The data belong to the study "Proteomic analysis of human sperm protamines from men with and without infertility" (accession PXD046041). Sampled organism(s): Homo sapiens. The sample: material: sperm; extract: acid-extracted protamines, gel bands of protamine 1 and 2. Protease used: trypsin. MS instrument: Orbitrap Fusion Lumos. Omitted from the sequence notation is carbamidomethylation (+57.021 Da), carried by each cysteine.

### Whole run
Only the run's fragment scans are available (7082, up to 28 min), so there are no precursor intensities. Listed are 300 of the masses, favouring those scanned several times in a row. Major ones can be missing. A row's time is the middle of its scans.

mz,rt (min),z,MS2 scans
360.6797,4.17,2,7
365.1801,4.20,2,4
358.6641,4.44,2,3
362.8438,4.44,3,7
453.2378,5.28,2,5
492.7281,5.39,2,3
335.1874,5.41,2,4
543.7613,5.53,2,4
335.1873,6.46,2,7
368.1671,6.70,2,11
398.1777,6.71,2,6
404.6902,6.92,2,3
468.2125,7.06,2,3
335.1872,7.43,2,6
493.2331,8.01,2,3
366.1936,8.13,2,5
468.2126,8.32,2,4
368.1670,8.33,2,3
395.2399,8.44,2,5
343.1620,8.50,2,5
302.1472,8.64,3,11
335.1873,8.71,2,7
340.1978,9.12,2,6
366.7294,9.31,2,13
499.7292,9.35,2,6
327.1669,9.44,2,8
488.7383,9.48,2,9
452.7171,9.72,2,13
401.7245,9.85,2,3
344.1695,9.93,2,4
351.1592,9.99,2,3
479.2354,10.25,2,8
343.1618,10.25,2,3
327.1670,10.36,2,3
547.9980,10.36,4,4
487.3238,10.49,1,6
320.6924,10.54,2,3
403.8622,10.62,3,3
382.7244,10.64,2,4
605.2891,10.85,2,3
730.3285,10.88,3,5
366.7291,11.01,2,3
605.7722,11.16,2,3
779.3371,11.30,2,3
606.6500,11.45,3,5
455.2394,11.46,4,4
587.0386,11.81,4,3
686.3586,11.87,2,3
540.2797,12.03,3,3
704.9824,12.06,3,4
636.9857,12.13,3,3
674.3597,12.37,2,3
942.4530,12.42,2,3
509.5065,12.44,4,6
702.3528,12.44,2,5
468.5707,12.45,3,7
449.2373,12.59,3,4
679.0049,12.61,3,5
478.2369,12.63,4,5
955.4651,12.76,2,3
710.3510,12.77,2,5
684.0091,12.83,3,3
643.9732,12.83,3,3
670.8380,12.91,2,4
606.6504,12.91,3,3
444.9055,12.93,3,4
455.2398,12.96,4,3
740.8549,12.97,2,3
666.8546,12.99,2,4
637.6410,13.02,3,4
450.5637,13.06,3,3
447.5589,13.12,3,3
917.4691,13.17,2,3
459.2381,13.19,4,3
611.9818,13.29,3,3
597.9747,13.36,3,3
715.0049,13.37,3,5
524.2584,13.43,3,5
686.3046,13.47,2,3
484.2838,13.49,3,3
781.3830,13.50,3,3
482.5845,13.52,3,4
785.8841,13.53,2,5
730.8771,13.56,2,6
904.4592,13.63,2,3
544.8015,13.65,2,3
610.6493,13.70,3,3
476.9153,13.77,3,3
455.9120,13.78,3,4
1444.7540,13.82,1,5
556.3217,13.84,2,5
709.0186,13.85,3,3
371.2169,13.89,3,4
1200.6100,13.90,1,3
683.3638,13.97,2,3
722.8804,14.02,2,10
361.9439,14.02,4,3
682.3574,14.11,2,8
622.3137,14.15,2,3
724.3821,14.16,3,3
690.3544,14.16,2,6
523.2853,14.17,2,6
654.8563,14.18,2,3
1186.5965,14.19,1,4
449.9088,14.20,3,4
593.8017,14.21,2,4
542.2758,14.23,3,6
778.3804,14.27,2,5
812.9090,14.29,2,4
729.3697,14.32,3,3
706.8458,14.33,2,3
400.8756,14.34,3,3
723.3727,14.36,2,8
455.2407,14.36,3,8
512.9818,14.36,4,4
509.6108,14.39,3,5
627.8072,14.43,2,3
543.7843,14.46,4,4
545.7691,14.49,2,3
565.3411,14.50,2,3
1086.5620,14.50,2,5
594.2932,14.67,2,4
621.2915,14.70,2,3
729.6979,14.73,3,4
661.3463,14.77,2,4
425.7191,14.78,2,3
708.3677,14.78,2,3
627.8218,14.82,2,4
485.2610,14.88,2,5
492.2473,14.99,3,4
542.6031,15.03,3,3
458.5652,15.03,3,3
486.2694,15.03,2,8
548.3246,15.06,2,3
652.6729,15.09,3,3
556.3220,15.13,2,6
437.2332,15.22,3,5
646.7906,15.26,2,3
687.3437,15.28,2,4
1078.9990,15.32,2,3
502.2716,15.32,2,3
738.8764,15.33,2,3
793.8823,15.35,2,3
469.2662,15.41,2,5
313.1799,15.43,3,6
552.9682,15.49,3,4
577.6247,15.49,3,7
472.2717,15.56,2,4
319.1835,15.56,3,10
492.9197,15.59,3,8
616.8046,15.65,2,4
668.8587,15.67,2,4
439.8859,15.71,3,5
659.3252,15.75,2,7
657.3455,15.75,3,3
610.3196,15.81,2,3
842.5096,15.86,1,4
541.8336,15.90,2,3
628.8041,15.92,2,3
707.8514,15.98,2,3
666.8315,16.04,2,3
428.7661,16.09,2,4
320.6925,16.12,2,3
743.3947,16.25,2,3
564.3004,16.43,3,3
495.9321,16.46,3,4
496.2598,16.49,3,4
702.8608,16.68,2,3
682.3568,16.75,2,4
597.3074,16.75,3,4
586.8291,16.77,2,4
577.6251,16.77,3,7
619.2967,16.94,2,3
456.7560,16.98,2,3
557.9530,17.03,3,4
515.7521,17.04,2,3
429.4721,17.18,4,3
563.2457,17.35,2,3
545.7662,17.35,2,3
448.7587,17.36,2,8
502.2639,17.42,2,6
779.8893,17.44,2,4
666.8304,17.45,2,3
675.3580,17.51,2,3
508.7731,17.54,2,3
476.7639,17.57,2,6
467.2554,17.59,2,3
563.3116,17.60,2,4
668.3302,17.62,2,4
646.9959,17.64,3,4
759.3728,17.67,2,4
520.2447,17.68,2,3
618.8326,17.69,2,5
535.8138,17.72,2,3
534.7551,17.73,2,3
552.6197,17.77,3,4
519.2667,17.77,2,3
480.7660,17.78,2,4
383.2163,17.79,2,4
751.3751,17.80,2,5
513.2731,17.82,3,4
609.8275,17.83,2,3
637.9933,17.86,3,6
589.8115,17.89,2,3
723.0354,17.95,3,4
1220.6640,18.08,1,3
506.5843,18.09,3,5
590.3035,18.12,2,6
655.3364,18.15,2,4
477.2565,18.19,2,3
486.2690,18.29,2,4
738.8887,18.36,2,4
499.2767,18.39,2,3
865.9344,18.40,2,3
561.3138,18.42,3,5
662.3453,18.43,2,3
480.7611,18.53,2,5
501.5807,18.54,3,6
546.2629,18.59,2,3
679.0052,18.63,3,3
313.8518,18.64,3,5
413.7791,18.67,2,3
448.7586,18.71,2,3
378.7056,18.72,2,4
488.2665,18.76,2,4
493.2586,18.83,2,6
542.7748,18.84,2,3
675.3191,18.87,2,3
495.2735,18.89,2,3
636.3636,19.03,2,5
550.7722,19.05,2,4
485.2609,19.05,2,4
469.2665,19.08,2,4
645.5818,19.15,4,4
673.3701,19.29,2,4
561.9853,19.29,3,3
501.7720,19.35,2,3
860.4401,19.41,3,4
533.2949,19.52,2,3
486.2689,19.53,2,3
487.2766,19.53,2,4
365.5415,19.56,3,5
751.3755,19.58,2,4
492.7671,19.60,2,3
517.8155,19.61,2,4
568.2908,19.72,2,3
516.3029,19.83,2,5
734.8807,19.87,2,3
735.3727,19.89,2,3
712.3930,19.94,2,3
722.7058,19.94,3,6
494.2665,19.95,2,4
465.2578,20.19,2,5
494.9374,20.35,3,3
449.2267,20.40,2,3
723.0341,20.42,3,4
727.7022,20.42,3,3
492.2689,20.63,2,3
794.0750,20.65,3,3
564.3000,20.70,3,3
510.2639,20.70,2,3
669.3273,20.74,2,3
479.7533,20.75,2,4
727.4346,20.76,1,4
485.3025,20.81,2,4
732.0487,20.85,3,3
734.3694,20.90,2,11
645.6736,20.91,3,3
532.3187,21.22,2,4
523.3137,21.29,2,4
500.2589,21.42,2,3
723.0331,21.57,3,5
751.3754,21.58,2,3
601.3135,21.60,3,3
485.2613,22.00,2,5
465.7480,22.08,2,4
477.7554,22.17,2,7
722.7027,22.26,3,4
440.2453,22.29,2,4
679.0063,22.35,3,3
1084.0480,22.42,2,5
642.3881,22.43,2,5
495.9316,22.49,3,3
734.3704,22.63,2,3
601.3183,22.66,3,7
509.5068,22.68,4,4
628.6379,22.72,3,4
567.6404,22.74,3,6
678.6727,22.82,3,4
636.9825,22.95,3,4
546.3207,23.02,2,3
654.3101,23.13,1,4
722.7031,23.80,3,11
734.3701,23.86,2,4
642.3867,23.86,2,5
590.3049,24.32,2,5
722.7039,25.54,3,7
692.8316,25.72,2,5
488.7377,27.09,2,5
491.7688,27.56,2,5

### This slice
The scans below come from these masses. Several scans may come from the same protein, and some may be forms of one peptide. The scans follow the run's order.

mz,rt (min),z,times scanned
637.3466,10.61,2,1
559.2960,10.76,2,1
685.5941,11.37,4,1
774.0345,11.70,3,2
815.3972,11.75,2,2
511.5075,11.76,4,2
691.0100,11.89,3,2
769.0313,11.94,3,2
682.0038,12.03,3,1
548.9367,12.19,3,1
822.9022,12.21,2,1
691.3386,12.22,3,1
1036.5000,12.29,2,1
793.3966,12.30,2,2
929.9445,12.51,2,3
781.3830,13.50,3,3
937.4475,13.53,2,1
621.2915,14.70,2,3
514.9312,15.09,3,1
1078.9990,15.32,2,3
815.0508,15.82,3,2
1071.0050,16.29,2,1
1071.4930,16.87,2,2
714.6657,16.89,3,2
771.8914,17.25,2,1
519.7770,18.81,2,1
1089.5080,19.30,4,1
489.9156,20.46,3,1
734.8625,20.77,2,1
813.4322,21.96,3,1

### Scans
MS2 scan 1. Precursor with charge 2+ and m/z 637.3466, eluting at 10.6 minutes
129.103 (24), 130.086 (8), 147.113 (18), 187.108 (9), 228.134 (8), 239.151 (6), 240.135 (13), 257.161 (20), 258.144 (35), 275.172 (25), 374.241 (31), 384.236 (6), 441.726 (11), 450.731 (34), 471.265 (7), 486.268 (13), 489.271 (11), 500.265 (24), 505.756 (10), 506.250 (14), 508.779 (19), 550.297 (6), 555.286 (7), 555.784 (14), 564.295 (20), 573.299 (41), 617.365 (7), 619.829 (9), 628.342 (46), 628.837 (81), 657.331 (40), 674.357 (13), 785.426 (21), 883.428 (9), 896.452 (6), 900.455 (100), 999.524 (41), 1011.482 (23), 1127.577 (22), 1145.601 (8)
What each peak is:
147.113	y1
275.172	y2
374.241	y3
489.271	y4
617.365	y5
384.236	b3
471.265	b4
657.331	b6
785.426	b7
900.455	b8
450.731	b8(2+)
999.524	b9
500.265	b9(2+)
1127.577	b10
564.295	b10(2+)
129.103	y1-H2O
130.086	y1-NH3
257.161	y2-H2O
258.144	y2-NH3
550.297	y10-H2O(2+)
883.428	b8-NH3
441.726	b8-H2O(2+)
555.286	b10-H2O(2+)
555.784	b10-NH3(2+)
628.342	p-H2O(2+)
628.837	p-NH3(2+)
228.134	internal LN
Peptide: RLNSGEKDVQK
Confidence: 0.99

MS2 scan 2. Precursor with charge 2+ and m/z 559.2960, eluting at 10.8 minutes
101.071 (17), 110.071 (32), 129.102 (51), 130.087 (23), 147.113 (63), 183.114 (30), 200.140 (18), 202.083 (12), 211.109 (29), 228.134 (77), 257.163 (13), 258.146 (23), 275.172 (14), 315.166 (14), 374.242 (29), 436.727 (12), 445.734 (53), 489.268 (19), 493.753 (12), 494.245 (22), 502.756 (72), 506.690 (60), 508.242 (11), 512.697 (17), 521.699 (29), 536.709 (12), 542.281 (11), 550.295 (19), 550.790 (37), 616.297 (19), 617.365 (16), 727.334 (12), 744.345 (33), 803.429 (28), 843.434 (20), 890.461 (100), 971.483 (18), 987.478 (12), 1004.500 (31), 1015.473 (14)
Against scan 1, the neutral mass is about 156.10 Da lighter. The peaks in common include that scan's y1, y2, y3, y4 and y5. Moved by the same mass: that scan's b3 to 228.134 (b2 here), b4 to 315.166 (b3 here), b10 to 971.483 (b9 here).
What each peak is:
147.113	y1
275.172	y2
374.242	y3
489.268	y4
617.365	y5
803.429	y7
890.461	y8
445.734	y8(2+)
1004.500	y9
502.756	y9(2+)
228.134	b2
315.166	b3
971.483	b9
129.102	y1-H2O
130.087	y1-NH3
257.163	y2-H2O
258.146	y2-NH3
436.727	y8-H2O(2+)
987.478	y9-NH3
493.753	y9-H2O(2+)
494.245	y9-NH3(2+)
211.109	b2-NH3
727.334	b7-NH3
200.140	a2
550.295	p-H2O(2+)
550.790	p-NH3(2+)
202.083	internal NS
101.071	imm(Q)
Peptide: LNSGEKDVQK
Confidence: 0.99

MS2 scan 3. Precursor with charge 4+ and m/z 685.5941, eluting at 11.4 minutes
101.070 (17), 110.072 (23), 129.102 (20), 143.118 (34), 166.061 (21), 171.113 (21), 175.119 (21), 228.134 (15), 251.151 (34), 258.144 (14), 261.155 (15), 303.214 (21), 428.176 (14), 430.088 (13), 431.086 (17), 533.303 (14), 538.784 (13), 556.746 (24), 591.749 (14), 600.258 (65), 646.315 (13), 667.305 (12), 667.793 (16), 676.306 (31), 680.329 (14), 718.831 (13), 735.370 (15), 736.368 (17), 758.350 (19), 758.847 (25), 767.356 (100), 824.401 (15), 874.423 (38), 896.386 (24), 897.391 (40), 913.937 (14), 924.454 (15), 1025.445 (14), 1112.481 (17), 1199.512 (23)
What each peak is:
261.155	y2
718.831	y12(2+)
767.356	y13(2+)
874.423	y15(2+)
251.151	b2
129.102	y1-H2O
758.350	y13-H2O(2+)
758.847	y13-NH3(2+)
428.176	internal PSQD
101.070	imm(Q)
110.072	imm(H)
Peptide: IHGKSQNQVTIPSQDQEHGHKENK
Confidence: 0.60
Runners-up: something unlisted (0.40)

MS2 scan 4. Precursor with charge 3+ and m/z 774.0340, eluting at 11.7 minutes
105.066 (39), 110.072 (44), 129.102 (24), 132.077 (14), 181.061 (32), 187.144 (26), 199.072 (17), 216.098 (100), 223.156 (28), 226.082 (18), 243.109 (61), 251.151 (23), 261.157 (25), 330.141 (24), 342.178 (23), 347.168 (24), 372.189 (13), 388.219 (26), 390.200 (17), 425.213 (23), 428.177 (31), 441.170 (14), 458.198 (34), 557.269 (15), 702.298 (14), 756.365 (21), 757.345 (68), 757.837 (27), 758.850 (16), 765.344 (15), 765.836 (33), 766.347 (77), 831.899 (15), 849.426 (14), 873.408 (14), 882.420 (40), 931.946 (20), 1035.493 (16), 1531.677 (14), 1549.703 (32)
What each peak is: nothing assigned
Peptide: unassigned

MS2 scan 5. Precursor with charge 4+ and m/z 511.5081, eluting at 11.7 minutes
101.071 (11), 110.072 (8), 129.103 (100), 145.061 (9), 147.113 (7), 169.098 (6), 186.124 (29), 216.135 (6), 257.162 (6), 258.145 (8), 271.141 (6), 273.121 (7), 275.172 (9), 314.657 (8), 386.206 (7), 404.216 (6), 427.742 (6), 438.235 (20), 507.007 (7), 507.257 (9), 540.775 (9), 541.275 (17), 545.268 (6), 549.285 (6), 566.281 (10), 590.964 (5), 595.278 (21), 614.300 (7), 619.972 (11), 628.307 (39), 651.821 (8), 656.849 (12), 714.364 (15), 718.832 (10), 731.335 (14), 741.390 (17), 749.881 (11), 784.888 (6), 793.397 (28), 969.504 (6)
What each peak is:
147.113	y1
275.172	y2
404.216	y3
541.275	y4
271.141	y4(2+)
628.307	y5
314.657	y5(2+)
741.390	y6
427.742	y7(2+)
969.504	y8
549.285	y9(2+)
656.849	y11(2+)
438.235	y11(3+)
714.364	y12(2+)
749.881	y13(2+)
793.397	y14(2+)
590.964	y16(3+)
619.972	y17(3+)
186.124	b2
545.268	b6
731.335	b8
595.278	b12(2+)
651.821	b13(2+)
129.103	y1-H2O
257.162	y2-H2O
258.145	y2-NH3
386.206	y3-H2O
540.775	y9-NH3(2+)
784.888	y14-NH3(2+)
169.098	b2-NH3
507.007	p-H2O(4+)
507.257	p-NH3(4+)
145.061	internal SG
216.135	internal KS
273.121	internal SGQ
101.071	imm(Q)
110.072	imm(H)
Peptide: GKSGQSADSKQDLLSHEQK
Confidence: 0.99

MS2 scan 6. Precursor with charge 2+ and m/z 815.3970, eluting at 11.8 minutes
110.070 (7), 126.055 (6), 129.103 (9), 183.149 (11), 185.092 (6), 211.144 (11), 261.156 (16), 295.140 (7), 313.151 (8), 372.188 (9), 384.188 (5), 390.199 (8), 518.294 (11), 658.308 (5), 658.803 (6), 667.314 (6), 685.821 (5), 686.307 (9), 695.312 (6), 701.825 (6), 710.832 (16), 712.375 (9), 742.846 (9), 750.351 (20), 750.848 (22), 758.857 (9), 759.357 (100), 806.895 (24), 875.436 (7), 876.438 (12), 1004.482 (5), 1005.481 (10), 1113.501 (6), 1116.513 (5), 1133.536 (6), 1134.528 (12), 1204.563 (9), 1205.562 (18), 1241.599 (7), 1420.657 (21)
What each peak is:
261.156	y2
390.199	y3
518.294	y4
712.375	y6
875.436	y7
1004.482	y8
1204.563	y10
758.857	y13(2+)
211.144	b2
129.103	y1-H2O
372.188	y3-H2O
183.149	a2
295.140	internal PSQ-H2O
313.151	internal PSQ
384.188	internal PSQA
110.070	imm(H)
Peptide: IPSQAQ(deam)EYGHKENK
Confidence: 0.98

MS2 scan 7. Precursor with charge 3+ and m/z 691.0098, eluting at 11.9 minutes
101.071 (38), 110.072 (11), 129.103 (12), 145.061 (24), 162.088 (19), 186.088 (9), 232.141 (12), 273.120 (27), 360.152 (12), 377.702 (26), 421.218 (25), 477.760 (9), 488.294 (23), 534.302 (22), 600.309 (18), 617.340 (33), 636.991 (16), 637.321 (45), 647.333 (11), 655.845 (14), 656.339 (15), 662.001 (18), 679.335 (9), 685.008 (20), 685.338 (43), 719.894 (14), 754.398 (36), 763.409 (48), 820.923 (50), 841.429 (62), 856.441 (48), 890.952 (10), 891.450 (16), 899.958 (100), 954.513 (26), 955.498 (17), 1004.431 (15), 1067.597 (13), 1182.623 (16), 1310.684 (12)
What each peak is:
232.141	y2
488.294	y4
617.340	y5
754.398	y6
377.702	y6(2+)
841.429	y7
421.218	y7(2+)
954.513	y8
477.760	y8(2+)
1067.597	y9
534.302	y9(2+)
1182.623	y10
1310.684	y11
655.845	y11(2+)
719.894	y12(2+)
763.409	y13(2+)
820.923	y14(2+)
856.441	y15(2+)
899.958	y16(2+)
662.001	y18(3+)
145.061	b2
273.120	b3
360.152	b4
1004.431	b10
600.309	y5-NH3
647.333	y11-NH3(2+)
890.952	y16-H2O(2+)
891.450	y16-NH3(2+)
685.008	p-H2O(3+)
685.338	p-NH3(3+)
186.088	internal GQ
101.071	imm(Q)
110.072	imm(H)
Peptide: SGQSADSKQDLLSHEQKGR
Confidence: 0.99

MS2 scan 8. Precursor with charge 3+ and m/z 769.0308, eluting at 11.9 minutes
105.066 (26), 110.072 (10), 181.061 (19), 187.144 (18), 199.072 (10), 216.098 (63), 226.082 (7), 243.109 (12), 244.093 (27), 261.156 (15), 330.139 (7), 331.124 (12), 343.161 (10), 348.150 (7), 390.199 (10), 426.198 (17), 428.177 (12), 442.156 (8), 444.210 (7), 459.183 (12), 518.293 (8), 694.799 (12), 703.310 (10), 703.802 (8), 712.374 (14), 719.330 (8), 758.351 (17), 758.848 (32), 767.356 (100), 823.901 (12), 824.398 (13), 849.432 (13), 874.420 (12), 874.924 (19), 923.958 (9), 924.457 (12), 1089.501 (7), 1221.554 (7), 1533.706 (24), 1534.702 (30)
What each peak is:
261.156	y2
390.199	y3
518.293	y4
712.374	y6
849.432	y7
1221.554	y10
1533.706	y13
767.356	y13(2+)
823.901	y14(2+)
874.420	y15(2+)
923.958	y16(2+)
216.098	b2
330.139	b3
459.183	b4
1089.501	y9-NH3
758.351	y13-H2O(2+)
758.848	y13-NH3(2+)
199.072	b2-NH3
442.156	b4-NH3
243.109	internal QN
244.093	internal NQ(deam)
331.124	internal SQD
343.161	internal NQ(deam)V
428.177	internal PSQD
444.210	internal NQ(deam)VT
110.072	imm(H)
824.398	y14(2+) isotope
874.924	y15(2+) isotope
924.457	y16(2+) isotope
1534.702	y13 isotope
Peptide: SQNQ(deam)VTIPSQDQEHGHKENK
Confidence: 0.50
Runners-up: SQN(deam)QVTIPSQDQEHGHKENK (0.50)
The peaks do not settle the modification site.

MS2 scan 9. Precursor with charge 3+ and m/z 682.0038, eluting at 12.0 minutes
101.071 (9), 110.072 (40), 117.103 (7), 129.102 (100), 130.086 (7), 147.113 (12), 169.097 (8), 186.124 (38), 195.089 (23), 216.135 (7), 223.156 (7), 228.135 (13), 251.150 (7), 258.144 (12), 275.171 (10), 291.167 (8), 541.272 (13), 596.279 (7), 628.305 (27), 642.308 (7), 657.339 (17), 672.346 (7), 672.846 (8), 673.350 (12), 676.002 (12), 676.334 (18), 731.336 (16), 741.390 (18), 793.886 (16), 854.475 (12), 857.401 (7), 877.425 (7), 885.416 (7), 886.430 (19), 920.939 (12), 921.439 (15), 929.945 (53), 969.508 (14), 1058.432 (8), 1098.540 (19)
Against scan 5, this peptide measures about 0.99 Da heavier. The peaks in common include scan 5's b2, b8, y1, y2, y4, y5, y6 and y8. Moved by the same mass, divided by the ion's charge: scan 5's y11(2+) to 657.339, y14(2+) to 793.886.
What each peak is:
147.113	y1
275.171	y2
541.272	y4
628.305	y5
741.390	y6
854.475	y7
969.508	y8
1098.540	y9
657.339	y11(2+)
793.886	y14(2+)
886.430	y16(2+)
929.945	y17(2+)
186.124	b2
731.336	b8
885.416	b17(2+)
129.102	y1-H2O
130.086	y1-NH3
258.144	y2-NH3
877.425	y16-H2O(2+)
920.939	y17-H2O(2+)
921.439	y17-NH3(2+)
169.097	b2-NH3
676.002	p-H2O(3+)
676.334	p-NH3(3+)
216.135	internal KS
101.071	imm(Q)
110.072	imm(H)
Peptide: GKSGQSADSKQ(deam)DLLSHEQK
Confidence: 0.99

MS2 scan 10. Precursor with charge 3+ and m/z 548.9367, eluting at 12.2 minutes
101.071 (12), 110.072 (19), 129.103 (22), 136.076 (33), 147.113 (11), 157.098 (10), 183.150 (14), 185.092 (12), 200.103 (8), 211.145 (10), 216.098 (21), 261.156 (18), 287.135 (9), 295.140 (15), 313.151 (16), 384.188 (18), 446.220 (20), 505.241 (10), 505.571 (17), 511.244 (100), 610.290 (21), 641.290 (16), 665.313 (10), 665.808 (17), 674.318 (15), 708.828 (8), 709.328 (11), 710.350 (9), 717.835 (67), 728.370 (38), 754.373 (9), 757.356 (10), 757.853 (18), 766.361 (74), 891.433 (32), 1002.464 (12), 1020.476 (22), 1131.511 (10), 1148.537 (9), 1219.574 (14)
Relative to scan 6, this peptide measures about 15.01 Da heavier. Recurring here: scan 6's b2 and y2. Moved by the same mass, divided by the ion's charge: scan 6's y10 to 1219.574, y13(2+) to 766.361.
What each peak is:
147.113	y1
261.156	y2
728.370	y6
891.433	y7
446.220	y7(2+)
1020.476	y8
1148.537	y9
1219.574	y10
610.290	y10(2+)
674.318	y11(2+)
717.835	y12(2+)
766.361	y13(2+)
511.244	y13(3+)
211.145	b2
754.373	b7
129.103	y1-H2O
1002.464	y8-H2O
1131.511	y9-NH3
665.313	y11-H2O(2+)
665.808	y11-NH3(2+)
708.828	y12-H2O(2+)
709.328	y12-NH3(2+)
757.356	y13-H2O(2+)
757.853	y13-NH3(2+)
183.150	a2
157.098	internal PS-CO
185.092	internal PS
200.103	internal QA
216.098	internal SQ
287.135	internal SQA
295.140	internal PSQ-H2O
313.151	internal PSQ
384.188	internal PSQA
641.290	internal PSQAQE
101.071	imm(Q)
110.072	imm(H)
136.076	imm(Y)
Peptide: IPSQAQEYGH(ox)KENK
Confidence: 0.70
Runners-up: something unlisted (0.30)

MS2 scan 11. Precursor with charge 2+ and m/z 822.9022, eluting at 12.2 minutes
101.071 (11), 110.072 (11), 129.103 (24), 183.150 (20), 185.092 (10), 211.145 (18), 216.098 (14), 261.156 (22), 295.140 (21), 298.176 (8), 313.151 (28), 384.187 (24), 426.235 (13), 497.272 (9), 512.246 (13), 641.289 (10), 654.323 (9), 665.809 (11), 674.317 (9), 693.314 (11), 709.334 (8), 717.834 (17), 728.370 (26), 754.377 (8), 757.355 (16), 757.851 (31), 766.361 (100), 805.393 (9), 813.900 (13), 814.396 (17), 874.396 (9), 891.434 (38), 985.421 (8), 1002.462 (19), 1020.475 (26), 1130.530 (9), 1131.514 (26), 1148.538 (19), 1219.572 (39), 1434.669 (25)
Relative to scan 6, the neutral mass is about 15.01 Da heavier. Shared peaks include that scan's b2 and y2. Shifted by that mass, divided by the ion's charge: that scan's y10 to 1219.572, y13(2+) to 766.361.
What each peak is:
261.156	y2
728.370	y6
891.434	y7
1020.475	y8
1148.538	y9
1219.572	y10
674.317	y11(2+)
1434.669	y12
717.834	y12(2+)
766.361	y13(2+)
211.145	b2
298.176	b3
426.235	b4
497.272	b5
754.377	b7
129.103	y1-H2O
654.323	y5-NH3
1002.462	y8-H2O
1130.530	y9-H2O
1131.514	y9-NH3
665.809	y11-NH3(2+)
757.355	y13-H2O(2+)
757.851	y13-NH3(2+)
183.150	a2
813.900	p-H2O(2+)
814.396	p-NH3(2+)
185.092	internal PS
216.098	internal SQ
295.140	internal PSQ-H2O
313.151	internal PSQ
384.187	internal PSQA
512.246	internal PSQAQ
641.289	internal PSQAQE
101.071	imm(Q)
110.072	imm(H)
Peptide: IPSQAQEYGH(ox)KENK
Confidence: 0.70
Runners-up: something unlisted (0.30)

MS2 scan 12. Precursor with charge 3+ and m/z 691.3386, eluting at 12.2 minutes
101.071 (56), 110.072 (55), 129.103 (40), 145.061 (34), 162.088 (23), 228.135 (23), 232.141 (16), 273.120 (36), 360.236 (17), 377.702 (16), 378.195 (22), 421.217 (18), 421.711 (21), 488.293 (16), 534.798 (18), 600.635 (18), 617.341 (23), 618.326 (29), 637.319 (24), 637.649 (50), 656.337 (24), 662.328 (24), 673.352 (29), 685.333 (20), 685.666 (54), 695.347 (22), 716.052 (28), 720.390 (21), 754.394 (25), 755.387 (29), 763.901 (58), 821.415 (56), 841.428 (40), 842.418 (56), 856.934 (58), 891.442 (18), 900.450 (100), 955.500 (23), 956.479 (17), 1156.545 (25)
What each peak is:
232.141	y2
360.236	y3
618.326	y5
755.387	y6
378.195	y6(2+)
842.418	y7
421.711	y7(2+)
955.500	y8
534.798	y9(2+)
656.337	y11(2+)
720.390	y12(2+)
763.901	y13(2+)
821.415	y14(2+)
856.934	y15(2+)
900.450	y16(2+)
600.635	y16(3+)
662.328	y18(3+)
145.061	b2
273.120	b3
891.442	y16-H2O(2+)
685.333	p-H2O(3+)
685.666	p-NH3(3+)
101.071	imm(Q)
110.072	imm(H)
Peptide: SGQSADSKQDLLSHEQ(deam)KGR
Confidence: 0.45
Runners-up: SGQSADSKQ(deam)DLLSHEQKGR (0.05); something unlisted (0.50)
The peaks do not settle the modification site.

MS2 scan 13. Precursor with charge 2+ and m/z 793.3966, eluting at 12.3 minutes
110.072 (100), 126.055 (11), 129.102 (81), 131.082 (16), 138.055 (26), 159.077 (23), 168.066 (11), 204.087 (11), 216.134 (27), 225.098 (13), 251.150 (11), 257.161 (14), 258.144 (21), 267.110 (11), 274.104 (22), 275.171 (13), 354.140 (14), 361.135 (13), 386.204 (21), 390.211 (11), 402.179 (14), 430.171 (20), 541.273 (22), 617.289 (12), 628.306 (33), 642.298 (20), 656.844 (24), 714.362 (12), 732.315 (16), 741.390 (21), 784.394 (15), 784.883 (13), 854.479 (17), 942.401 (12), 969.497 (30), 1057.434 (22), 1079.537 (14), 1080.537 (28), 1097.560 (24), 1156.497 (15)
Compared with scan 5, the neutral mass is about 457.22 Da lighter. The peaks in common include scan 5's y2, y4, y5, y6, y8, y11(2+) and y12(2+). Shifted by that mass: scan 5's b8 to 274.104 (b3 here).
What each peak is:
275.171	y2
541.273	y4
628.306	y5
741.390	y6
854.479	y7
969.497	y8
1097.560	y9
656.844	y11(2+)
714.362	y12(2+)
159.077	b2
274.104	b3
361.135	b4
617.289	b6
732.315	b7
129.102	y1-H2O
257.161	y2-H2O
258.144	y2-NH3
386.204	y3-H2O
1080.537	y9-NH3
131.082	a2
784.394	p-H2O(2+)
784.883	p-NH3(2+)
216.134	internal SK
225.098	internal SH
267.110	internal HE
354.140	internal SHE
110.072	imm(H)
Peptide: SADSKQDLLSHEQK
Confidence: 0.99

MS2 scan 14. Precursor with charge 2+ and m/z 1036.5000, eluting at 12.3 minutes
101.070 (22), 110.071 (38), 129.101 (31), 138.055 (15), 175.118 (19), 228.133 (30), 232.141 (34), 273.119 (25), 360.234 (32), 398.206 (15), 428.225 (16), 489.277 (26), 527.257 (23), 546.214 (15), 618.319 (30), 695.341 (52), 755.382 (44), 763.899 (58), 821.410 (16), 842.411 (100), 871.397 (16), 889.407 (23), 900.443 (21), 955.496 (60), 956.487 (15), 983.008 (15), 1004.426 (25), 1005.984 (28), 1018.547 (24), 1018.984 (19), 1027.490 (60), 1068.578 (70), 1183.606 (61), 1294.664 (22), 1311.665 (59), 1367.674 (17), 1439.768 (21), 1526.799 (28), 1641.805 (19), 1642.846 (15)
Compared with scan 7, the neutral mass is about 0.98 Da heavier. Shared peaks include that scan's b3, b10 and y2. Shifted by that mass: scan 7's y4 to 489.277, y5 to 618.319, y6 to 755.382, y7 to 842.411, y8 to 955.496.
What each peak is:
175.118	y1
232.141	y2
360.234	y3
489.277	y4
618.319	y5
755.382	y6
842.411	y7
955.496	y8
1068.578	y9
1183.606	y10
1311.665	y11
1439.768	y12
1526.799	y13
763.899	y13(2+)
1641.805	y14
821.410	y14(2+)
900.443	y16(2+)
273.119	b3
546.214	b6
889.407	b9
1004.426	b10
871.397	b9-H2O
1027.490	p-H2O(2+)
101.070	imm(Q)
110.071	imm(H)
Peptide: SGQSADSKQDLLSHEQ(deam)KGR
Confidence: 0.95

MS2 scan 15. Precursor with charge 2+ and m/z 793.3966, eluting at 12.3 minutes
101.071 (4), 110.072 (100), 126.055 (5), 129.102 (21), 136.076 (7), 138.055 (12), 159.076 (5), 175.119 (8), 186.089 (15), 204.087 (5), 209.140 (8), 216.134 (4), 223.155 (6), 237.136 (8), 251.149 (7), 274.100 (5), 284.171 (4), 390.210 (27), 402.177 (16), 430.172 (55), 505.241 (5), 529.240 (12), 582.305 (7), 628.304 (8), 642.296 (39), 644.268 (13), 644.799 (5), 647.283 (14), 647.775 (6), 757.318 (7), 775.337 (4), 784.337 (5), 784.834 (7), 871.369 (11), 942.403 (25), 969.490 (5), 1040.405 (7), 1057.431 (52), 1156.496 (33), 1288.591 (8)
What each peak is:
628.304	y5
969.490	y8
159.076	b2
274.100	b3
129.102	y1-H2O
101.071	imm(Q)
110.072	imm(H)
Peptide: SADSKQDLLSHEQK
Confidence: 0.45
Runners-up: something unlisted (0.55)

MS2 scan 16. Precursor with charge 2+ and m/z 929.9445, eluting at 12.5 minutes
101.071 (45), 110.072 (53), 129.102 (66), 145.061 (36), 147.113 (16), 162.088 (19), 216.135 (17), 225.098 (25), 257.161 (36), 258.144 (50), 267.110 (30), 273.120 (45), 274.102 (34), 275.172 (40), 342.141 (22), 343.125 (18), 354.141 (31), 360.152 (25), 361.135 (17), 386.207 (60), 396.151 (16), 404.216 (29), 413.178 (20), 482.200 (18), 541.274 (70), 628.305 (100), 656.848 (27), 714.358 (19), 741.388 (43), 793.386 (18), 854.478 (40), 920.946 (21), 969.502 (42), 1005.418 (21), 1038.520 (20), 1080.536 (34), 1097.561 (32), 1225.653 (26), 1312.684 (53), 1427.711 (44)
Compared with scan 9, this peptide measures about 185.12 Da lighter. The peaks in common include scan 9's y1, y2, y4, y5, y6, y7 and y8.
What each peak is:
147.113	y1
275.172	y2
404.216	y3
541.274	y4
628.305	y5
741.388	y6
854.478	y7
969.502	y8
1097.561	y9
1225.653	y10
1312.684	y11
656.848	y11(2+)
1427.711	y12
714.358	y12(2+)
793.386	y14(2+)
145.061	b2
274.102	b3
361.135	b4
1005.418	b10
129.102	y1-H2O
257.161	y2-H2O
258.144	y2-NH3
386.207	y3-H2O
1080.536	y9-NH3
343.125	b4-H2O
920.946	p-H2O(2+)
216.135	internal SK
225.098	internal SH
267.110	internal HE
354.141	internal SHE
482.200	internal SHEQ
101.071	imm(Q)
110.072	imm(H)
Peptide: SGQ(deam)SADSKQDLLSHEQK
Confidence: 0.65
Runners-up: SGQSADSKQDLLSHEQK picked at isotope +1 (0.35)
Either deamidation, or the instrument picked a heavier isotope.

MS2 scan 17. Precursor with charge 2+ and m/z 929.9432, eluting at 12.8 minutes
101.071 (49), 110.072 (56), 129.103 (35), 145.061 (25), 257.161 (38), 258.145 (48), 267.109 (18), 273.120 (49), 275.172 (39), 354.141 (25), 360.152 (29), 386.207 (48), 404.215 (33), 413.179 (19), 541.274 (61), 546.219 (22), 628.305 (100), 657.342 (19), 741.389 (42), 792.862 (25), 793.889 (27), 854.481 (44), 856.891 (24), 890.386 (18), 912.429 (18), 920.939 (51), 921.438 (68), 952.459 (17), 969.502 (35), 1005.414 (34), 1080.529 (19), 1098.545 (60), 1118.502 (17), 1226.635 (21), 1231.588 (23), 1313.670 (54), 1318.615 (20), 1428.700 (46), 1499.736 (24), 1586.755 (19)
Relative to scan 9, this peptide measures about 185.12 Da lighter. The peaks in common include that scan's y4, y5, y6, y7, y8, y9, y11(2+) and y14(2+). Moved by the same mass, divided by the ion's charge: scan 9's b8 to 546.219 (b6 here), b17(2+) to 792.862 (b15(2+) here).
What each peak is:
275.172	y2
404.215	y3
541.274	y4
628.305	y5
741.389	y6
854.481	y7
969.502	y8
1098.545	y9
1226.635	y10
1313.670	y11
657.342	y11(2+)
1428.700	y12
1499.736	y13
1586.755	y14
793.889	y14(2+)
145.061	b2
273.120	b3
360.152	b4
546.219	b6
890.386	b9
1005.414	b10
1118.502	b11
1231.588	b12
1318.615	b13
792.862	b15(2+)
856.891	b16(2+)
129.103	y1-H2O
257.161	y2-H2O
258.145	y2-NH3
386.207	y3-H2O
1080.529	y9-H2O
413.179	b5-H2O
920.939	p-H2O(2+)
921.438	p-NH3(2+)
267.109	internal HE
354.141	internal SHE
101.071	imm(Q)
110.072	imm(H)
Peptide: SGQSADSKQ(deam)DLLSHEQK
Confidence: 0.99

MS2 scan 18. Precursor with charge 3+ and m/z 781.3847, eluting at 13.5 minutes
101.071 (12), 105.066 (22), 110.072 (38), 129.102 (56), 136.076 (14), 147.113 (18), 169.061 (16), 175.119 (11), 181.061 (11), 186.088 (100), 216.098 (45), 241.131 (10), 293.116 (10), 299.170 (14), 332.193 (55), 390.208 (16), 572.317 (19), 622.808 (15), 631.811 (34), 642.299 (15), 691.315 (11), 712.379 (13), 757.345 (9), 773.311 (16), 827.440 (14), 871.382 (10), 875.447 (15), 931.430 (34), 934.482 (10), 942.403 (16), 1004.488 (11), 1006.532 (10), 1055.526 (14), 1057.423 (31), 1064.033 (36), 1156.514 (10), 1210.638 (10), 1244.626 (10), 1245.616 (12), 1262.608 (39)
Relative to scan 6, the neutral mass is about 712.35 Da heavier. Shared peaks include scan 6's y3, y6, y7 and y8.
What each peak is:
147.113	y1
390.208	y3
712.379	y6
875.447	y7
1004.488	y8
1006.532	y17(2+)
1064.033	y18(2+)
216.098	b2
827.440	b7
1210.638	b11
129.102	y1-H2O
1055.526	y18-NH3(2+)
101.071	imm(Q)
110.072	imm(H)
136.076	imm(Y)
Peptide: SQN(deam)QVRIPSQAQEYGHKENK
Confidence: 0.75
Runners-up: SQNQ(deam)VRIPSQAQEYGHKENK (0.10)
The peaks do not settle the modification site.

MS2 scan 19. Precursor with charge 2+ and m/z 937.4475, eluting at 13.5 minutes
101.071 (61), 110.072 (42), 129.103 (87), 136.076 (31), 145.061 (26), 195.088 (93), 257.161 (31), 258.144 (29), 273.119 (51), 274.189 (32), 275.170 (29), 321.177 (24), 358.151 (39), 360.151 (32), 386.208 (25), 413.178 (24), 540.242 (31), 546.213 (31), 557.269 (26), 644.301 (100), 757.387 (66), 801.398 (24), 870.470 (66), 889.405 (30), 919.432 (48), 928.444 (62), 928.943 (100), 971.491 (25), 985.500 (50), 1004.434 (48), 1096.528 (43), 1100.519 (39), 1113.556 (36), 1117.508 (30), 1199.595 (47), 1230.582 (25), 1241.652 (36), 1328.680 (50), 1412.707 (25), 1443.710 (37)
Relative to scan 17, the neutral mass is about 15.01 Da heavier. Recurring here: scan 17's b2, b3, b4, b6 and y2. Moved by the same mass, divided by the ion's charge: scan 17's y9 to 1113.556, y10 to 1241.652, y11 to 1328.680, y12 to 1443.710, y14(2+) to 801.398.
What each peak is:
275.170	y2
557.269	y4
644.301	y5
757.387	y6
870.470	y7
985.500	y8
1113.556	y9
1241.652	y10
1328.680	y11
1443.710	y12
801.398	y14(2+)
145.061	b2
273.119	b3
360.151	b4
546.213	b6
889.405	b9
1004.434	b10
1117.508	b11
1230.582	b12
129.103	y1-H2O
257.161	y2-H2O
258.144	y2-NH3
386.208	y3-H2O
540.242	y4-NH3
1096.528	y9-NH3
413.178	b5-H2O
928.444	p-H2O(2+)
928.943	p-NH3(2+)
101.071	imm(Q)
110.072	imm(H)
Peptide: SGQSADSKQDLLSH(ox)EQK
Confidence: 0.75
Runners-up: something unlisted (0.25)

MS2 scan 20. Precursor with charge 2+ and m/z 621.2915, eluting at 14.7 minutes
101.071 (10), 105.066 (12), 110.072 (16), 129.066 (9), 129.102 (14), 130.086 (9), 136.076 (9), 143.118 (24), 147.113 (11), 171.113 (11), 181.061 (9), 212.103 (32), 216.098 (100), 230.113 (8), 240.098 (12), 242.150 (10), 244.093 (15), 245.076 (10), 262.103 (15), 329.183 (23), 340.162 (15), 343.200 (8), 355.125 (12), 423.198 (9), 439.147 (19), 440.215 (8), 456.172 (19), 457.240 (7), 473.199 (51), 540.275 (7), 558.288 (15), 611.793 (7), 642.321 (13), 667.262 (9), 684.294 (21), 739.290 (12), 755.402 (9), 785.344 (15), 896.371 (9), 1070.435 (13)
What each peak is:
262.103	y2
473.199	y4
684.294	y6
785.344	y7
216.098	b2
329.183	b3
457.240	b4
558.288	b5
244.093	y2-H2O
245.076	y2-NH3
456.172	y4-NH3
667.262	y6-NH3
896.371	y8-NH3
440.215	b4-NH3
540.275	b5-H2O
212.103	internal PN
230.113	internal QT
242.150	internal QI
340.162	internal PNQ
343.200	internal IQT
423.198	internal PNPN
101.071	imm(Q)
Peptide: SQIQTPNPNQD
Confidence: 0.99

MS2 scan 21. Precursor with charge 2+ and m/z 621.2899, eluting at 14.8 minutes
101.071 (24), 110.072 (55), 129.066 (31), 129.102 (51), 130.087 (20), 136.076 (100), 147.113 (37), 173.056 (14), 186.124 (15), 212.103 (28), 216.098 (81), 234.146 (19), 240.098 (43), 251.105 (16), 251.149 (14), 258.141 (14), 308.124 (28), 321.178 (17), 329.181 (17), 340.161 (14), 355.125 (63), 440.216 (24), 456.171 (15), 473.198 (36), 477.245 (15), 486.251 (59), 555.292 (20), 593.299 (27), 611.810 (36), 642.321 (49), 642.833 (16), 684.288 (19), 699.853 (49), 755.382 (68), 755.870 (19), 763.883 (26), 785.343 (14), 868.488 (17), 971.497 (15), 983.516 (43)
The same precursor as scan 20 and at about the same time. Shared peaks include scan 20's b2, b3, y4, y6 and y7.
What each peak is:
473.198	y4
684.288	y6
785.343	y7
216.098	b2
329.181	b3
456.171	y4-NH3
440.216	b4-NH3
101.071	imm(Q)
Peptide: SQIQTPNPNQD
Confidence: 0.99

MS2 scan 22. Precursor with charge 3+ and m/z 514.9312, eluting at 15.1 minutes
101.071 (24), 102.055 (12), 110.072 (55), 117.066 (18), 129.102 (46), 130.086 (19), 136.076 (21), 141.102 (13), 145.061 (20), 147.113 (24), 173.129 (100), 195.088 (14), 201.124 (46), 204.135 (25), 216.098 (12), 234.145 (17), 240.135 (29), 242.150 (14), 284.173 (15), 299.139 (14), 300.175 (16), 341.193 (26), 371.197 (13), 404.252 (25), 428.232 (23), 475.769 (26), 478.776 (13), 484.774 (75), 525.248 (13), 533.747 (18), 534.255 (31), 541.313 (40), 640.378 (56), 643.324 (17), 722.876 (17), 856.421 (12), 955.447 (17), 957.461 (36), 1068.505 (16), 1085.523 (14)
What each peak is: nothing assigned
Peptide: not identified

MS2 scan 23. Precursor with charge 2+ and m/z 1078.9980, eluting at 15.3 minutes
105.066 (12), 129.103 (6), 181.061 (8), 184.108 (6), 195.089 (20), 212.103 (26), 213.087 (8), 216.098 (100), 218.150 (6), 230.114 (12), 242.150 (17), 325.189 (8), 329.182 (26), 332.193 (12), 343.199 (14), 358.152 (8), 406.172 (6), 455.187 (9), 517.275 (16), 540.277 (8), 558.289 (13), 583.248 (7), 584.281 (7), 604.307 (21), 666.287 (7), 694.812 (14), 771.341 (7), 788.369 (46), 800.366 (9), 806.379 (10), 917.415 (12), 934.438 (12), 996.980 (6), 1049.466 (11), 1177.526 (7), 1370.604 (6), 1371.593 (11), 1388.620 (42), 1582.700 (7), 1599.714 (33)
Compared with scan 20, this peptide measures about 915.41 Da heavier. Recurring here: that scan's b2, b3 and b5. Shifted by that mass: scan 20's y2 to 1177.526 (y10 here), y4 to 1388.620 (y12 here), y6 to 1599.714 (y14 here).
What each peak is:
218.150	y2
332.193	y3
517.275	y5
604.307	y6
806.379	y7
934.438	y8
1049.466	y9
1177.526	y10
1388.620	y12
694.812	y12(2+)
1599.714	y14
800.366	y14(2+)
216.098	b2
329.182	b3
558.289	b5
129.103	y1-H2O
788.369	y7-H2O
917.415	y8-NH3
1370.604	y12-H2O
1371.593	y12-NH3
1582.700	y14-NH3
540.277	b5-H2O
184.108	internal PN-CO
212.103	internal PN
230.114	internal QT
242.150	internal QI
325.189	internal IQT-H2O
343.199	internal IQT
455.187	internal PNQD
583.248	internal PNQDQ
666.287	internal PNPNQD
Peptide: SQIQTPNPNQDQW(ox)SGQNAK
Confidence: 0.90

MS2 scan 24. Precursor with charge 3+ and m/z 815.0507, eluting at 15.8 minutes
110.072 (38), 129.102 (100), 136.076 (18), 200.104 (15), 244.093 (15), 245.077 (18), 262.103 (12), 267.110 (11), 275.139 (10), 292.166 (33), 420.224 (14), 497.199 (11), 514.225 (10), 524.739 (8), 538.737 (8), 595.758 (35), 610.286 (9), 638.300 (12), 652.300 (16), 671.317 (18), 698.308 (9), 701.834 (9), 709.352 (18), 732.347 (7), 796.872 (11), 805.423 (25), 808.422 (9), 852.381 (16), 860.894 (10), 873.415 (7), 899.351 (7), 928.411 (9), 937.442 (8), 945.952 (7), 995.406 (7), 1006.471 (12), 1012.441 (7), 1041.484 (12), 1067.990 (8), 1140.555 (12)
What each peak is:
262.103	y2
698.308	y6
1041.484	y9
1140.555	y10
292.166	b2
420.224	b3
275.139	b4(2+)
852.381	b7
538.737	b9(2+)
595.758	b10(2+)
652.300	b11(2+)
701.834	b12(2+)
873.415	b15(2+)
1006.471	b17(2+)
244.093	y2-H2O
245.077	y2-NH3
1067.990	y19-NH3(2+)
200.104	internal AQ
267.110	internal EH
497.199	internal TEHE
110.072	imm(H)
136.076	imm(Y)
Peptide: YKQESSESHNIVITEHEVAQD
Confidence: 0.99

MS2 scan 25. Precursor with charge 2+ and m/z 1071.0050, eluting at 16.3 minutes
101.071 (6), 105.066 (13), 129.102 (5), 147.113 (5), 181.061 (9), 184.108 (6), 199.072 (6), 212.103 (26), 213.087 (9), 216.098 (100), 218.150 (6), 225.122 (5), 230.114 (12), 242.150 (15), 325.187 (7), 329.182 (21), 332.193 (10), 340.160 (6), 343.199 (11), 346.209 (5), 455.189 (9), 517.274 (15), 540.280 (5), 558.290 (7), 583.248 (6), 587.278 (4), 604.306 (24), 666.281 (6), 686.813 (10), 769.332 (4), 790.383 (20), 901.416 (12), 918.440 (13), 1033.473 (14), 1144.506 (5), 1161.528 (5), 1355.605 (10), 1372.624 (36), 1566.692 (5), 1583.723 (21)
Relative to scan 23, this peptide measures about 15.99 Da lighter. Shared peaks include scan 23's b2, b3, b5, y2, y3, y5 and y6. Moved by the same mass: scan 23's y7 to 790.383, y8 to 918.440, y9 to 1033.473, y10 to 1161.528, y12 to 1372.624.
What each peak is:
147.113	y1
218.150	y2
332.193	y3
517.274	y5
604.306	y6
790.383	y7
918.440	y8
1033.473	y9
1161.528	y10
1372.624	y12
686.813	y12(2+)
1583.723	y14
216.098	b2
329.182	b3
558.290	b5
129.102	y1-H2O
587.278	y6-NH3
901.416	y8-NH3
1144.506	y10-NH3
1355.605	y12-NH3
1566.692	y14-NH3
199.072	b2-NH3
540.280	b5-H2O
184.108	internal PN-CO
212.103	internal PN
230.114	internal QT
242.150	internal QI
325.187	internal IQT-H2O
340.160	internal PNQ
343.199	internal IQT
455.189	internal PNQD
583.248	internal PNQDQ
666.281	internal PNPNQD
769.332	internal PNQDQW
101.071	imm(Q)
Peptide: SQIQTPNPNQDQWSGQNAK
Confidence: 0.99

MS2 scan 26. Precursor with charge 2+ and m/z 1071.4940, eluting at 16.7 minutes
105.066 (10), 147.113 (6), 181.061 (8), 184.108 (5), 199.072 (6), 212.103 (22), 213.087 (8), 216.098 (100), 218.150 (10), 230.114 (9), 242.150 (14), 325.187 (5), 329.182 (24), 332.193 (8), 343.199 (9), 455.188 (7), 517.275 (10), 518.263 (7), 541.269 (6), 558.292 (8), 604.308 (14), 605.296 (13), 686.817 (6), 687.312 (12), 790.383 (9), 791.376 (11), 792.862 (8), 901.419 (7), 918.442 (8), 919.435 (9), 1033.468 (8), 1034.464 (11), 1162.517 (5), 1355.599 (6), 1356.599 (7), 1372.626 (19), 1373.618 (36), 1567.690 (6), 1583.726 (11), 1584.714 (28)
Compared with scan 25, the neutral mass is about 0.98 Da heavier. The peaks in common include that scan's y1, y2, y3, y5, y6, y7, y8 and y9. Shifted by that mass, divided by the ion's charge: that scan's y10 to 1162.517, y12 to 1373.618, y12(2+) to 687.312, y14 to 1584.714.
What each peak is:
147.113	y1
218.150	y2
332.193	y3
517.275	y5
604.308	y6
790.383	y7
918.442	y8
1033.468	y9
1162.517	y10
1373.618	y12
687.312	y12(2+)
1584.714	y14
792.862	y14(2+)
216.098	b2
329.182	b3
558.292	b5
901.419	y8-NH3
1355.599	y12-H2O
1356.599	y12-NH3
1567.690	y14-NH3
199.072	b2-NH3
541.269	b5-NH3
184.108	internal PN-CO
212.103	internal PN
230.114	internal QT
242.150	internal QI
325.187	internal IQT-H2O
343.199	internal IQT
455.188	internal NPNQ(deam)
Peptide: SQIQTPNPNQ(deam)DQWSGQNAK
Confidence: 0.50
Runners-up: SQIQTPNPNQDQ(deam)WSGQNAK (0.30); SQIQTPNPNQDQWSGQ(deam)NAK (0.10)
The peaks do not settle the modification site.

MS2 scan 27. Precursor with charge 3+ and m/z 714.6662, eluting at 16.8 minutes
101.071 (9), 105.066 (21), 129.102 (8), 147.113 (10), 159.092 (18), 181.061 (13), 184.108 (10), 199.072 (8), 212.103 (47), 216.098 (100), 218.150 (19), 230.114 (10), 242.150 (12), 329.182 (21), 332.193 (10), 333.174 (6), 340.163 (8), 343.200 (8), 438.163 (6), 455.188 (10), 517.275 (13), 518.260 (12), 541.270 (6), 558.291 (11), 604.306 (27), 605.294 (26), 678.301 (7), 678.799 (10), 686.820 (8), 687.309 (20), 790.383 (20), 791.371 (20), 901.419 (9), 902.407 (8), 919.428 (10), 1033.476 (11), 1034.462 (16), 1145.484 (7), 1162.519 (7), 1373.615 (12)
What each peak is:
147.113	y1
218.150	y2
332.193	y3
518.260	y5
605.294	y6
791.371	y7
919.428	y8
1034.462	y9
1162.519	y10
1373.615	y12
687.309	y12(2+)
216.098	b2
329.182	b3
558.291	b5
129.102	y1-H2O
901.419	y8-H2O
902.407	y8-NH3
1145.484	y10-NH3
678.301	y12-H2O(2+)
678.799	y12-NH3(2+)
199.072	b2-NH3
541.270	b5-NH3
184.108	internal PN-CO
212.103	internal PN
230.114	internal QT
242.150	internal QI
340.163	internal PNQ
343.200	internal IQT
455.188	internal PNQD
101.071	imm(Q)
159.092	imm(W)
Peptide: SQIQTPNPNQDQWSGQ(deam)NAK
Confidence: 0.35
Runners-up: SQIQTPNPNQDQ(deam)WSGQNAK (0.30); SQIQTPNPNQDQWSGQN(deam)AK (0.25)
The peaks do not settle the modification site.

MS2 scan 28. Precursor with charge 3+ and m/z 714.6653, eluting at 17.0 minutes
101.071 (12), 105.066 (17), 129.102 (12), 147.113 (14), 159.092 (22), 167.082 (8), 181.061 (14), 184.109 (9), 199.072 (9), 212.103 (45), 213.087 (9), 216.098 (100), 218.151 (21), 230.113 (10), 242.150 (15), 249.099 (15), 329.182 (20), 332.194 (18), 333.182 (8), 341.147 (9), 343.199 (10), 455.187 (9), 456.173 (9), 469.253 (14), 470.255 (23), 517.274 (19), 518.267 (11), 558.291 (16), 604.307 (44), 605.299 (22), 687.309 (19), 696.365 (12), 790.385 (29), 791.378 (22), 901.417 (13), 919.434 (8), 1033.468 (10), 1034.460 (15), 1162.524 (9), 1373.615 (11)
Compared with scan 25, the neutral mass is about 0.98 Da heavier. Shared peaks include that scan's b3, b5, y1, y2, y3, y5, y6 and y7. Shifted by that mass, divided by the ion's charge: that scan's y8 to 919.434, y9 to 1034.460, y10 to 1162.524, y12 to 1373.615, y12(2+) to 687.309.
What each peak is:
147.113	y1
218.151	y2
332.194	y3
517.274	y5
604.307	y6
790.385	y7
919.434	y8
1034.460	y9
1162.524	y10
1373.615	y12
687.309	y12(2+)
216.098	b2
329.182	b3
558.291	b5
129.102	y1-H2O
901.417	y8-H2O
199.072	b2-NH3
184.109	internal PN-CO
212.103	internal PN
230.113	internal QT
242.150	internal QI
343.199	internal IQT
455.187	internal PNQD
101.071	imm(Q)
159.092	imm(W)
Peptide: SQIQTPNPNQDQ(deam)WSGQNAK
Confidence: 0.80
Runners-up: SQIQTPNPNQ(deam)DQWSGQNAK (0.10)
The peaks do not settle the modification site.

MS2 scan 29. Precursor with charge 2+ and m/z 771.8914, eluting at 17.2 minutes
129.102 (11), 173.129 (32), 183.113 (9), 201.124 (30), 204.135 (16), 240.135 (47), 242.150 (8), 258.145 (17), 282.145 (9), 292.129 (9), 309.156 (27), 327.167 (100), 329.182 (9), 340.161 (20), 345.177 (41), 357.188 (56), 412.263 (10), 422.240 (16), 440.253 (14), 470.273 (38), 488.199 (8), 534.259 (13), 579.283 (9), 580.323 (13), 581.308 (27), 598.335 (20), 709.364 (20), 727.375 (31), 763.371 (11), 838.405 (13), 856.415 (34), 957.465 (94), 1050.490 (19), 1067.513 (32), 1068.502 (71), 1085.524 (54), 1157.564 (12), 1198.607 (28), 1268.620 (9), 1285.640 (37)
What each peak is:
204.135	y2
357.188	y3
470.273	y4
598.335	y5
727.375	y6
856.415	y7
957.465	y8
1085.524	y9
1198.607	y10
1285.640	y11
258.145	b3
345.177	b4
129.102	y1-H2O
340.161	y3-NH3
581.308	y5-NH3
709.364	y6-H2O
838.405	y7-H2O
1067.513	y9-H2O
1068.502	y9-NH3
534.259	y9-H2O(2+)
1268.620	y11-NH3
240.135	b3-H2O
327.167	b4-H2O
440.253	b5-H2O
173.129	internal SI-CO
183.113	internal SI-H2O
201.124	internal SI
242.150	internal IQ
329.182	internal SIQ
488.199	internal QTEE
Peptide: GSISIQTEEQIH(ox)GK
Confidence: 0.90

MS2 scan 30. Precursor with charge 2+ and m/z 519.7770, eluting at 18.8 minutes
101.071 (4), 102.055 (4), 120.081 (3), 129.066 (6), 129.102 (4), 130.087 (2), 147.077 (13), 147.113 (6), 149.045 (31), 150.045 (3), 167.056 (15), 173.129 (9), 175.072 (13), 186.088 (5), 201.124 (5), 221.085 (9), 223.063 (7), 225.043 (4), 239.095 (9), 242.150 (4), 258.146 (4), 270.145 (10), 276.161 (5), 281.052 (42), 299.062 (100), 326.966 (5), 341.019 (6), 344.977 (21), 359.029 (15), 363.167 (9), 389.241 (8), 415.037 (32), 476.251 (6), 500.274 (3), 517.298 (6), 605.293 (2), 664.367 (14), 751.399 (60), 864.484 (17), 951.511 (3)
What each peak is:
147.113	y1
389.241	y3
517.298	y4
664.367	y5
751.399	y6
864.484	y7
951.511	y8
175.072	b2
129.102	y1-H2O
130.087	y1-NH3
258.146	y2-H2O
500.274	y4-NH3
270.145	b3-H2O
147.077	a2
363.167	internal SFQ
476.251	internal ISFQ
101.071	imm(Q)
102.055	imm(E)
120.081	imm(F)
Peptide: SSISFQIEK
Confidence: 0.99

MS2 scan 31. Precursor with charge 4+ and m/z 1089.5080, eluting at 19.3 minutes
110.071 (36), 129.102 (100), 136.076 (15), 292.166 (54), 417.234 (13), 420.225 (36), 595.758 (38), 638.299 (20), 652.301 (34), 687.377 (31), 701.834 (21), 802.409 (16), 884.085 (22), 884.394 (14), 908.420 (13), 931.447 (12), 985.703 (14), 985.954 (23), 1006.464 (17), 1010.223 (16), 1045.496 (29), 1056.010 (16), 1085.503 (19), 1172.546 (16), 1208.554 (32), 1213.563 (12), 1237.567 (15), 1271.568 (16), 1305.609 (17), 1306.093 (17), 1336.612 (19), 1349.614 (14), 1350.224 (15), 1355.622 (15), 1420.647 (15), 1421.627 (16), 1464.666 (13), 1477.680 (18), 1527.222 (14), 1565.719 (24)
Relative to scan 24, the neutral mass is about 1911.87 Da heavier. The peaks in common include that scan's b2, b3, b10(2+), b11(2+), b12(2+) and b17(2+).
What each peak is:
417.234	y4
687.377	y6
802.409	y7
931.447	y8
1045.496	y9
1208.554	y10
1336.612	y11
1464.666	y12
1565.719	y13
1172.546	y20(2+)
1305.609	y22(2+)
1420.647	y24(2+)
292.166	b2
420.225	b3
595.758	b10(2+)
652.301	b11(2+)
701.834	b12(2+)
1006.464	b17(2+)
1056.010	b18(2+)
110.071	imm(H)
136.076	imm(Y)
Peptide: YKQESSESHNIVITEHEVAQDDHLTQQYNEDRNPIST
Confidence: 0.98

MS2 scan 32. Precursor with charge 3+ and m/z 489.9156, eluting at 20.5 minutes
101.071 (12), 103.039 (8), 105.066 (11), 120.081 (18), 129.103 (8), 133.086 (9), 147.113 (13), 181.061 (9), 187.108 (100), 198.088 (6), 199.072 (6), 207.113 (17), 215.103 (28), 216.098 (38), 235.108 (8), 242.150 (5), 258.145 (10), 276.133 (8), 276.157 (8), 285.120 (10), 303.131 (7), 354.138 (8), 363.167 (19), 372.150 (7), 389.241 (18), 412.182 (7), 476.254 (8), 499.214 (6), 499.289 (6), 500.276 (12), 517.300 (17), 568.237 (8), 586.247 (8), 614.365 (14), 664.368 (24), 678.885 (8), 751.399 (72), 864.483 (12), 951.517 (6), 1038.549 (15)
Relative to scan 30, the neutral mass is about 429.19 Da heavier. Shared peaks include that scan's y1, y3, y4, y5, y6, y7 and y8.
What each peak is:
147.113	y1
276.157	y2
389.241	y3
517.300	y4
664.368	y5
751.399	y6
864.483	y7
951.517	y8
1038.549	y9
215.103	b2
129.103	y1-H2O
258.145	y2-H2O
499.289	y4-H2O
500.276	y4-NH3
412.182	b4-H2O
499.214	b5-H2O
586.247	b6-H2O
187.108	a2
198.088	internal SQ-H2O
207.113	internal SF-CO
216.098	internal SQ
235.108	internal SF
242.150	internal QI
276.133	internal FQ
285.120	internal SQS-H2O
303.131	internal SQS
363.167	internal SFQ
476.254	internal ISFQ
101.071	imm(Q)
120.081	imm(F)
Peptide: DVSQSSISFQIEK
Confidence: 0.99

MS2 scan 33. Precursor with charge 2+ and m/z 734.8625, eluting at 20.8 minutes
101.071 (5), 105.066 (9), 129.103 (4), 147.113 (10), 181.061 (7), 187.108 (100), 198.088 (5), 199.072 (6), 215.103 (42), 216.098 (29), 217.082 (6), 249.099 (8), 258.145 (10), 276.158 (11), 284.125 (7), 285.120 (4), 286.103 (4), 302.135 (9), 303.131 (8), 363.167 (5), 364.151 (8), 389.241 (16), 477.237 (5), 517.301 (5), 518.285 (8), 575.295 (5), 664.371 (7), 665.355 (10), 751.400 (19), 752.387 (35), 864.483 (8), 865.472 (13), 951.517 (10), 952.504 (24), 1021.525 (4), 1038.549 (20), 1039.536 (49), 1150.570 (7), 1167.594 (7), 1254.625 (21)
Compared with scan 32, the neutral mass is about 0.99 Da heavier. The peaks in common include scan 32's b2, y1, y2 and y3. Moved by the same mass: that scan's y4 to 518.285, y5 to 665.355, y6 to 752.387, y7 to 865.472, y8 to 952.504.
What each peak is:
147.113	y1
276.158	y2
389.241	y3
518.285	y4
665.355	y5
752.387	y6
865.472	y7
952.504	y8
1039.536	y9
1167.594	y10
1254.625	y11
215.103	b2
302.135	b3
129.103	y1-H2O
258.145	y2-H2O
1021.525	y9-H2O
1150.570	y10-NH3
575.295	y10-H2O(2+)
284.125	b3-H2O
187.108	a2
198.088	internal SQ-H2O
216.098	internal SQ
285.120	internal SQS-H2O
303.131	internal SQS
364.151	internal SFQ(deam)
477.237	internal ISFQ(deam)
101.071	imm(Q)
Peptide: DVSQSSISFQ(deam)IEK
Confidence: 0.95

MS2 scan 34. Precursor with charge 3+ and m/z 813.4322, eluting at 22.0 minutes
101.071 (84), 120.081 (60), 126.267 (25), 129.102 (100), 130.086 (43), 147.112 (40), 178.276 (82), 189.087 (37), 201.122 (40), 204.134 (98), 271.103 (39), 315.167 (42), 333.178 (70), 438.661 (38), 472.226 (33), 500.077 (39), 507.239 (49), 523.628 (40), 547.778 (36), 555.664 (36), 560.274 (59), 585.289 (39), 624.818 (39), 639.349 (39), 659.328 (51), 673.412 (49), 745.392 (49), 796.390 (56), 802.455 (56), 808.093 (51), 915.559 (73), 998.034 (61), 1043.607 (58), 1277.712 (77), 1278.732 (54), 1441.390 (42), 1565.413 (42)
What each peak is:
147.112	y1
204.134	y2
333.178	y3
673.412	y6
802.455	y7
915.559	y8
1043.607	y9
1277.712	y11
639.349	y11(2+)
189.087	b2
560.274	b5
659.328	b6
624.818	b12(2+)
129.102	y1-H2O
130.086	y1-NH3
315.167	y3-H2O
472.226	b9-H2O(2+)
201.122	internal SI
101.071	imm(Q)
120.081	imm(F)
Peptide: STQKDVSQSSISFQIEKLVEGK
Confidence: 0.99

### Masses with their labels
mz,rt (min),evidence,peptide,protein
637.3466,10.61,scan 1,RLNSGEKDVQK,SEMG2
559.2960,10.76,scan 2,LNSGEKDVQK,SEMG2
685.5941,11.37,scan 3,IHGKSQNQVTIPSQDQEHGHKENK (uncertain),"SEMG2, if the peptide is right"
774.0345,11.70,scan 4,unlabelled,-
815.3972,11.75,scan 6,IPSQAQ(deam)EYGHKENK,SEMG2
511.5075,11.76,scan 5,GKSGQSADSKQDLLSHEQK,SEMG2
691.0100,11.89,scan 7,SGQSADSKQDLLSHEQKGR,SEMG2
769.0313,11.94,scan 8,SQNQ(deam)VTIPSQDQEHGHKENK (site uncertain),SEMG2
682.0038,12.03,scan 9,GKSGQSADSKQ(deam)DLLSHEQK,SEMG2
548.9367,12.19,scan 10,IPSQAQEYGH(ox)KENK (uncertain),"SEMG2, if the peptide is right"
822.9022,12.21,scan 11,IPSQAQEYGH(ox)KENK (uncertain),"SEMG2, if the peptide is right"
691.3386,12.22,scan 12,SGQSADSKQDLLSHEQ(deam)KGR (only a guess),"SEMG2, if the peptide is right"
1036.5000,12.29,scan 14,SGQSADSKQDLLSHEQ(deam)KGR,SEMG2
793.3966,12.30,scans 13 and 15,SADSKQDLLSHEQK,SEMG2
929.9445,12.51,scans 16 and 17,SGQSADSKQ(deam)DLLSHEQK,SEMG2
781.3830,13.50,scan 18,SQN(deam)QVRIPSQAQEYGHKENK (site uncertain),SEMG2
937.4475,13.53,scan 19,SGQSADSKQDLLSH(ox)EQK (uncertain),"SEMG2, if the peptide is right"
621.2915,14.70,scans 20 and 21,SQIQTPNPNQD,SEMG2
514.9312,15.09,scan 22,unlabelled,-
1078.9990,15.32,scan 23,SQIQTPNPNQDQW(ox)SGQNAK,SEMG2
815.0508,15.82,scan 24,YKQESSESHNIVITEHEVAQD,SEMG2
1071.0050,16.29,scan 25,SQIQTPNPNQDQWSGQNAK,SEMG2
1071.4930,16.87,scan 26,SQIQTPNPNQ(deam)DQWSGQNAK (site uncertain),SEMG2
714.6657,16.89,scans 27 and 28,SQIQTPNPNQDQ(deam)WSGQNAK (site uncertain),SEMG2
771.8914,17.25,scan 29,GSISIQTEEQIH(ox)GK,SEMG2
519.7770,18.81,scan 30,SSISFQIEK,SEMG2
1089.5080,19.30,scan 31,YKQESSESHNIVITEHEVAQDDHLTQQYNEDRNPIST,SEMG2
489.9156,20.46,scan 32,DVSQSSISFQIEK,SEMG2
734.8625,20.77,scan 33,DVSQSSISFQ(deam)IEK,SEMG2
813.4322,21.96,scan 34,STQKDVSQSSISFQIEKLVEGK,SEMG2

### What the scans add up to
- Scans 1, 2, 5, 6, 7, 8, 9, 13, 14, 16, 17, 18, 20, 21, 23, 24, 25, 26, 27, 28, 29, 30, 31, 32, 33 and 34: 17 peptides of Semenogelin-2 (SEMG2, Q02383). These scans cover residues 372-405, 417-427, 446-465 and 484-582 of its 582 residues. Scans 3, 10, 11, 12, 15 and 19 may belong here too.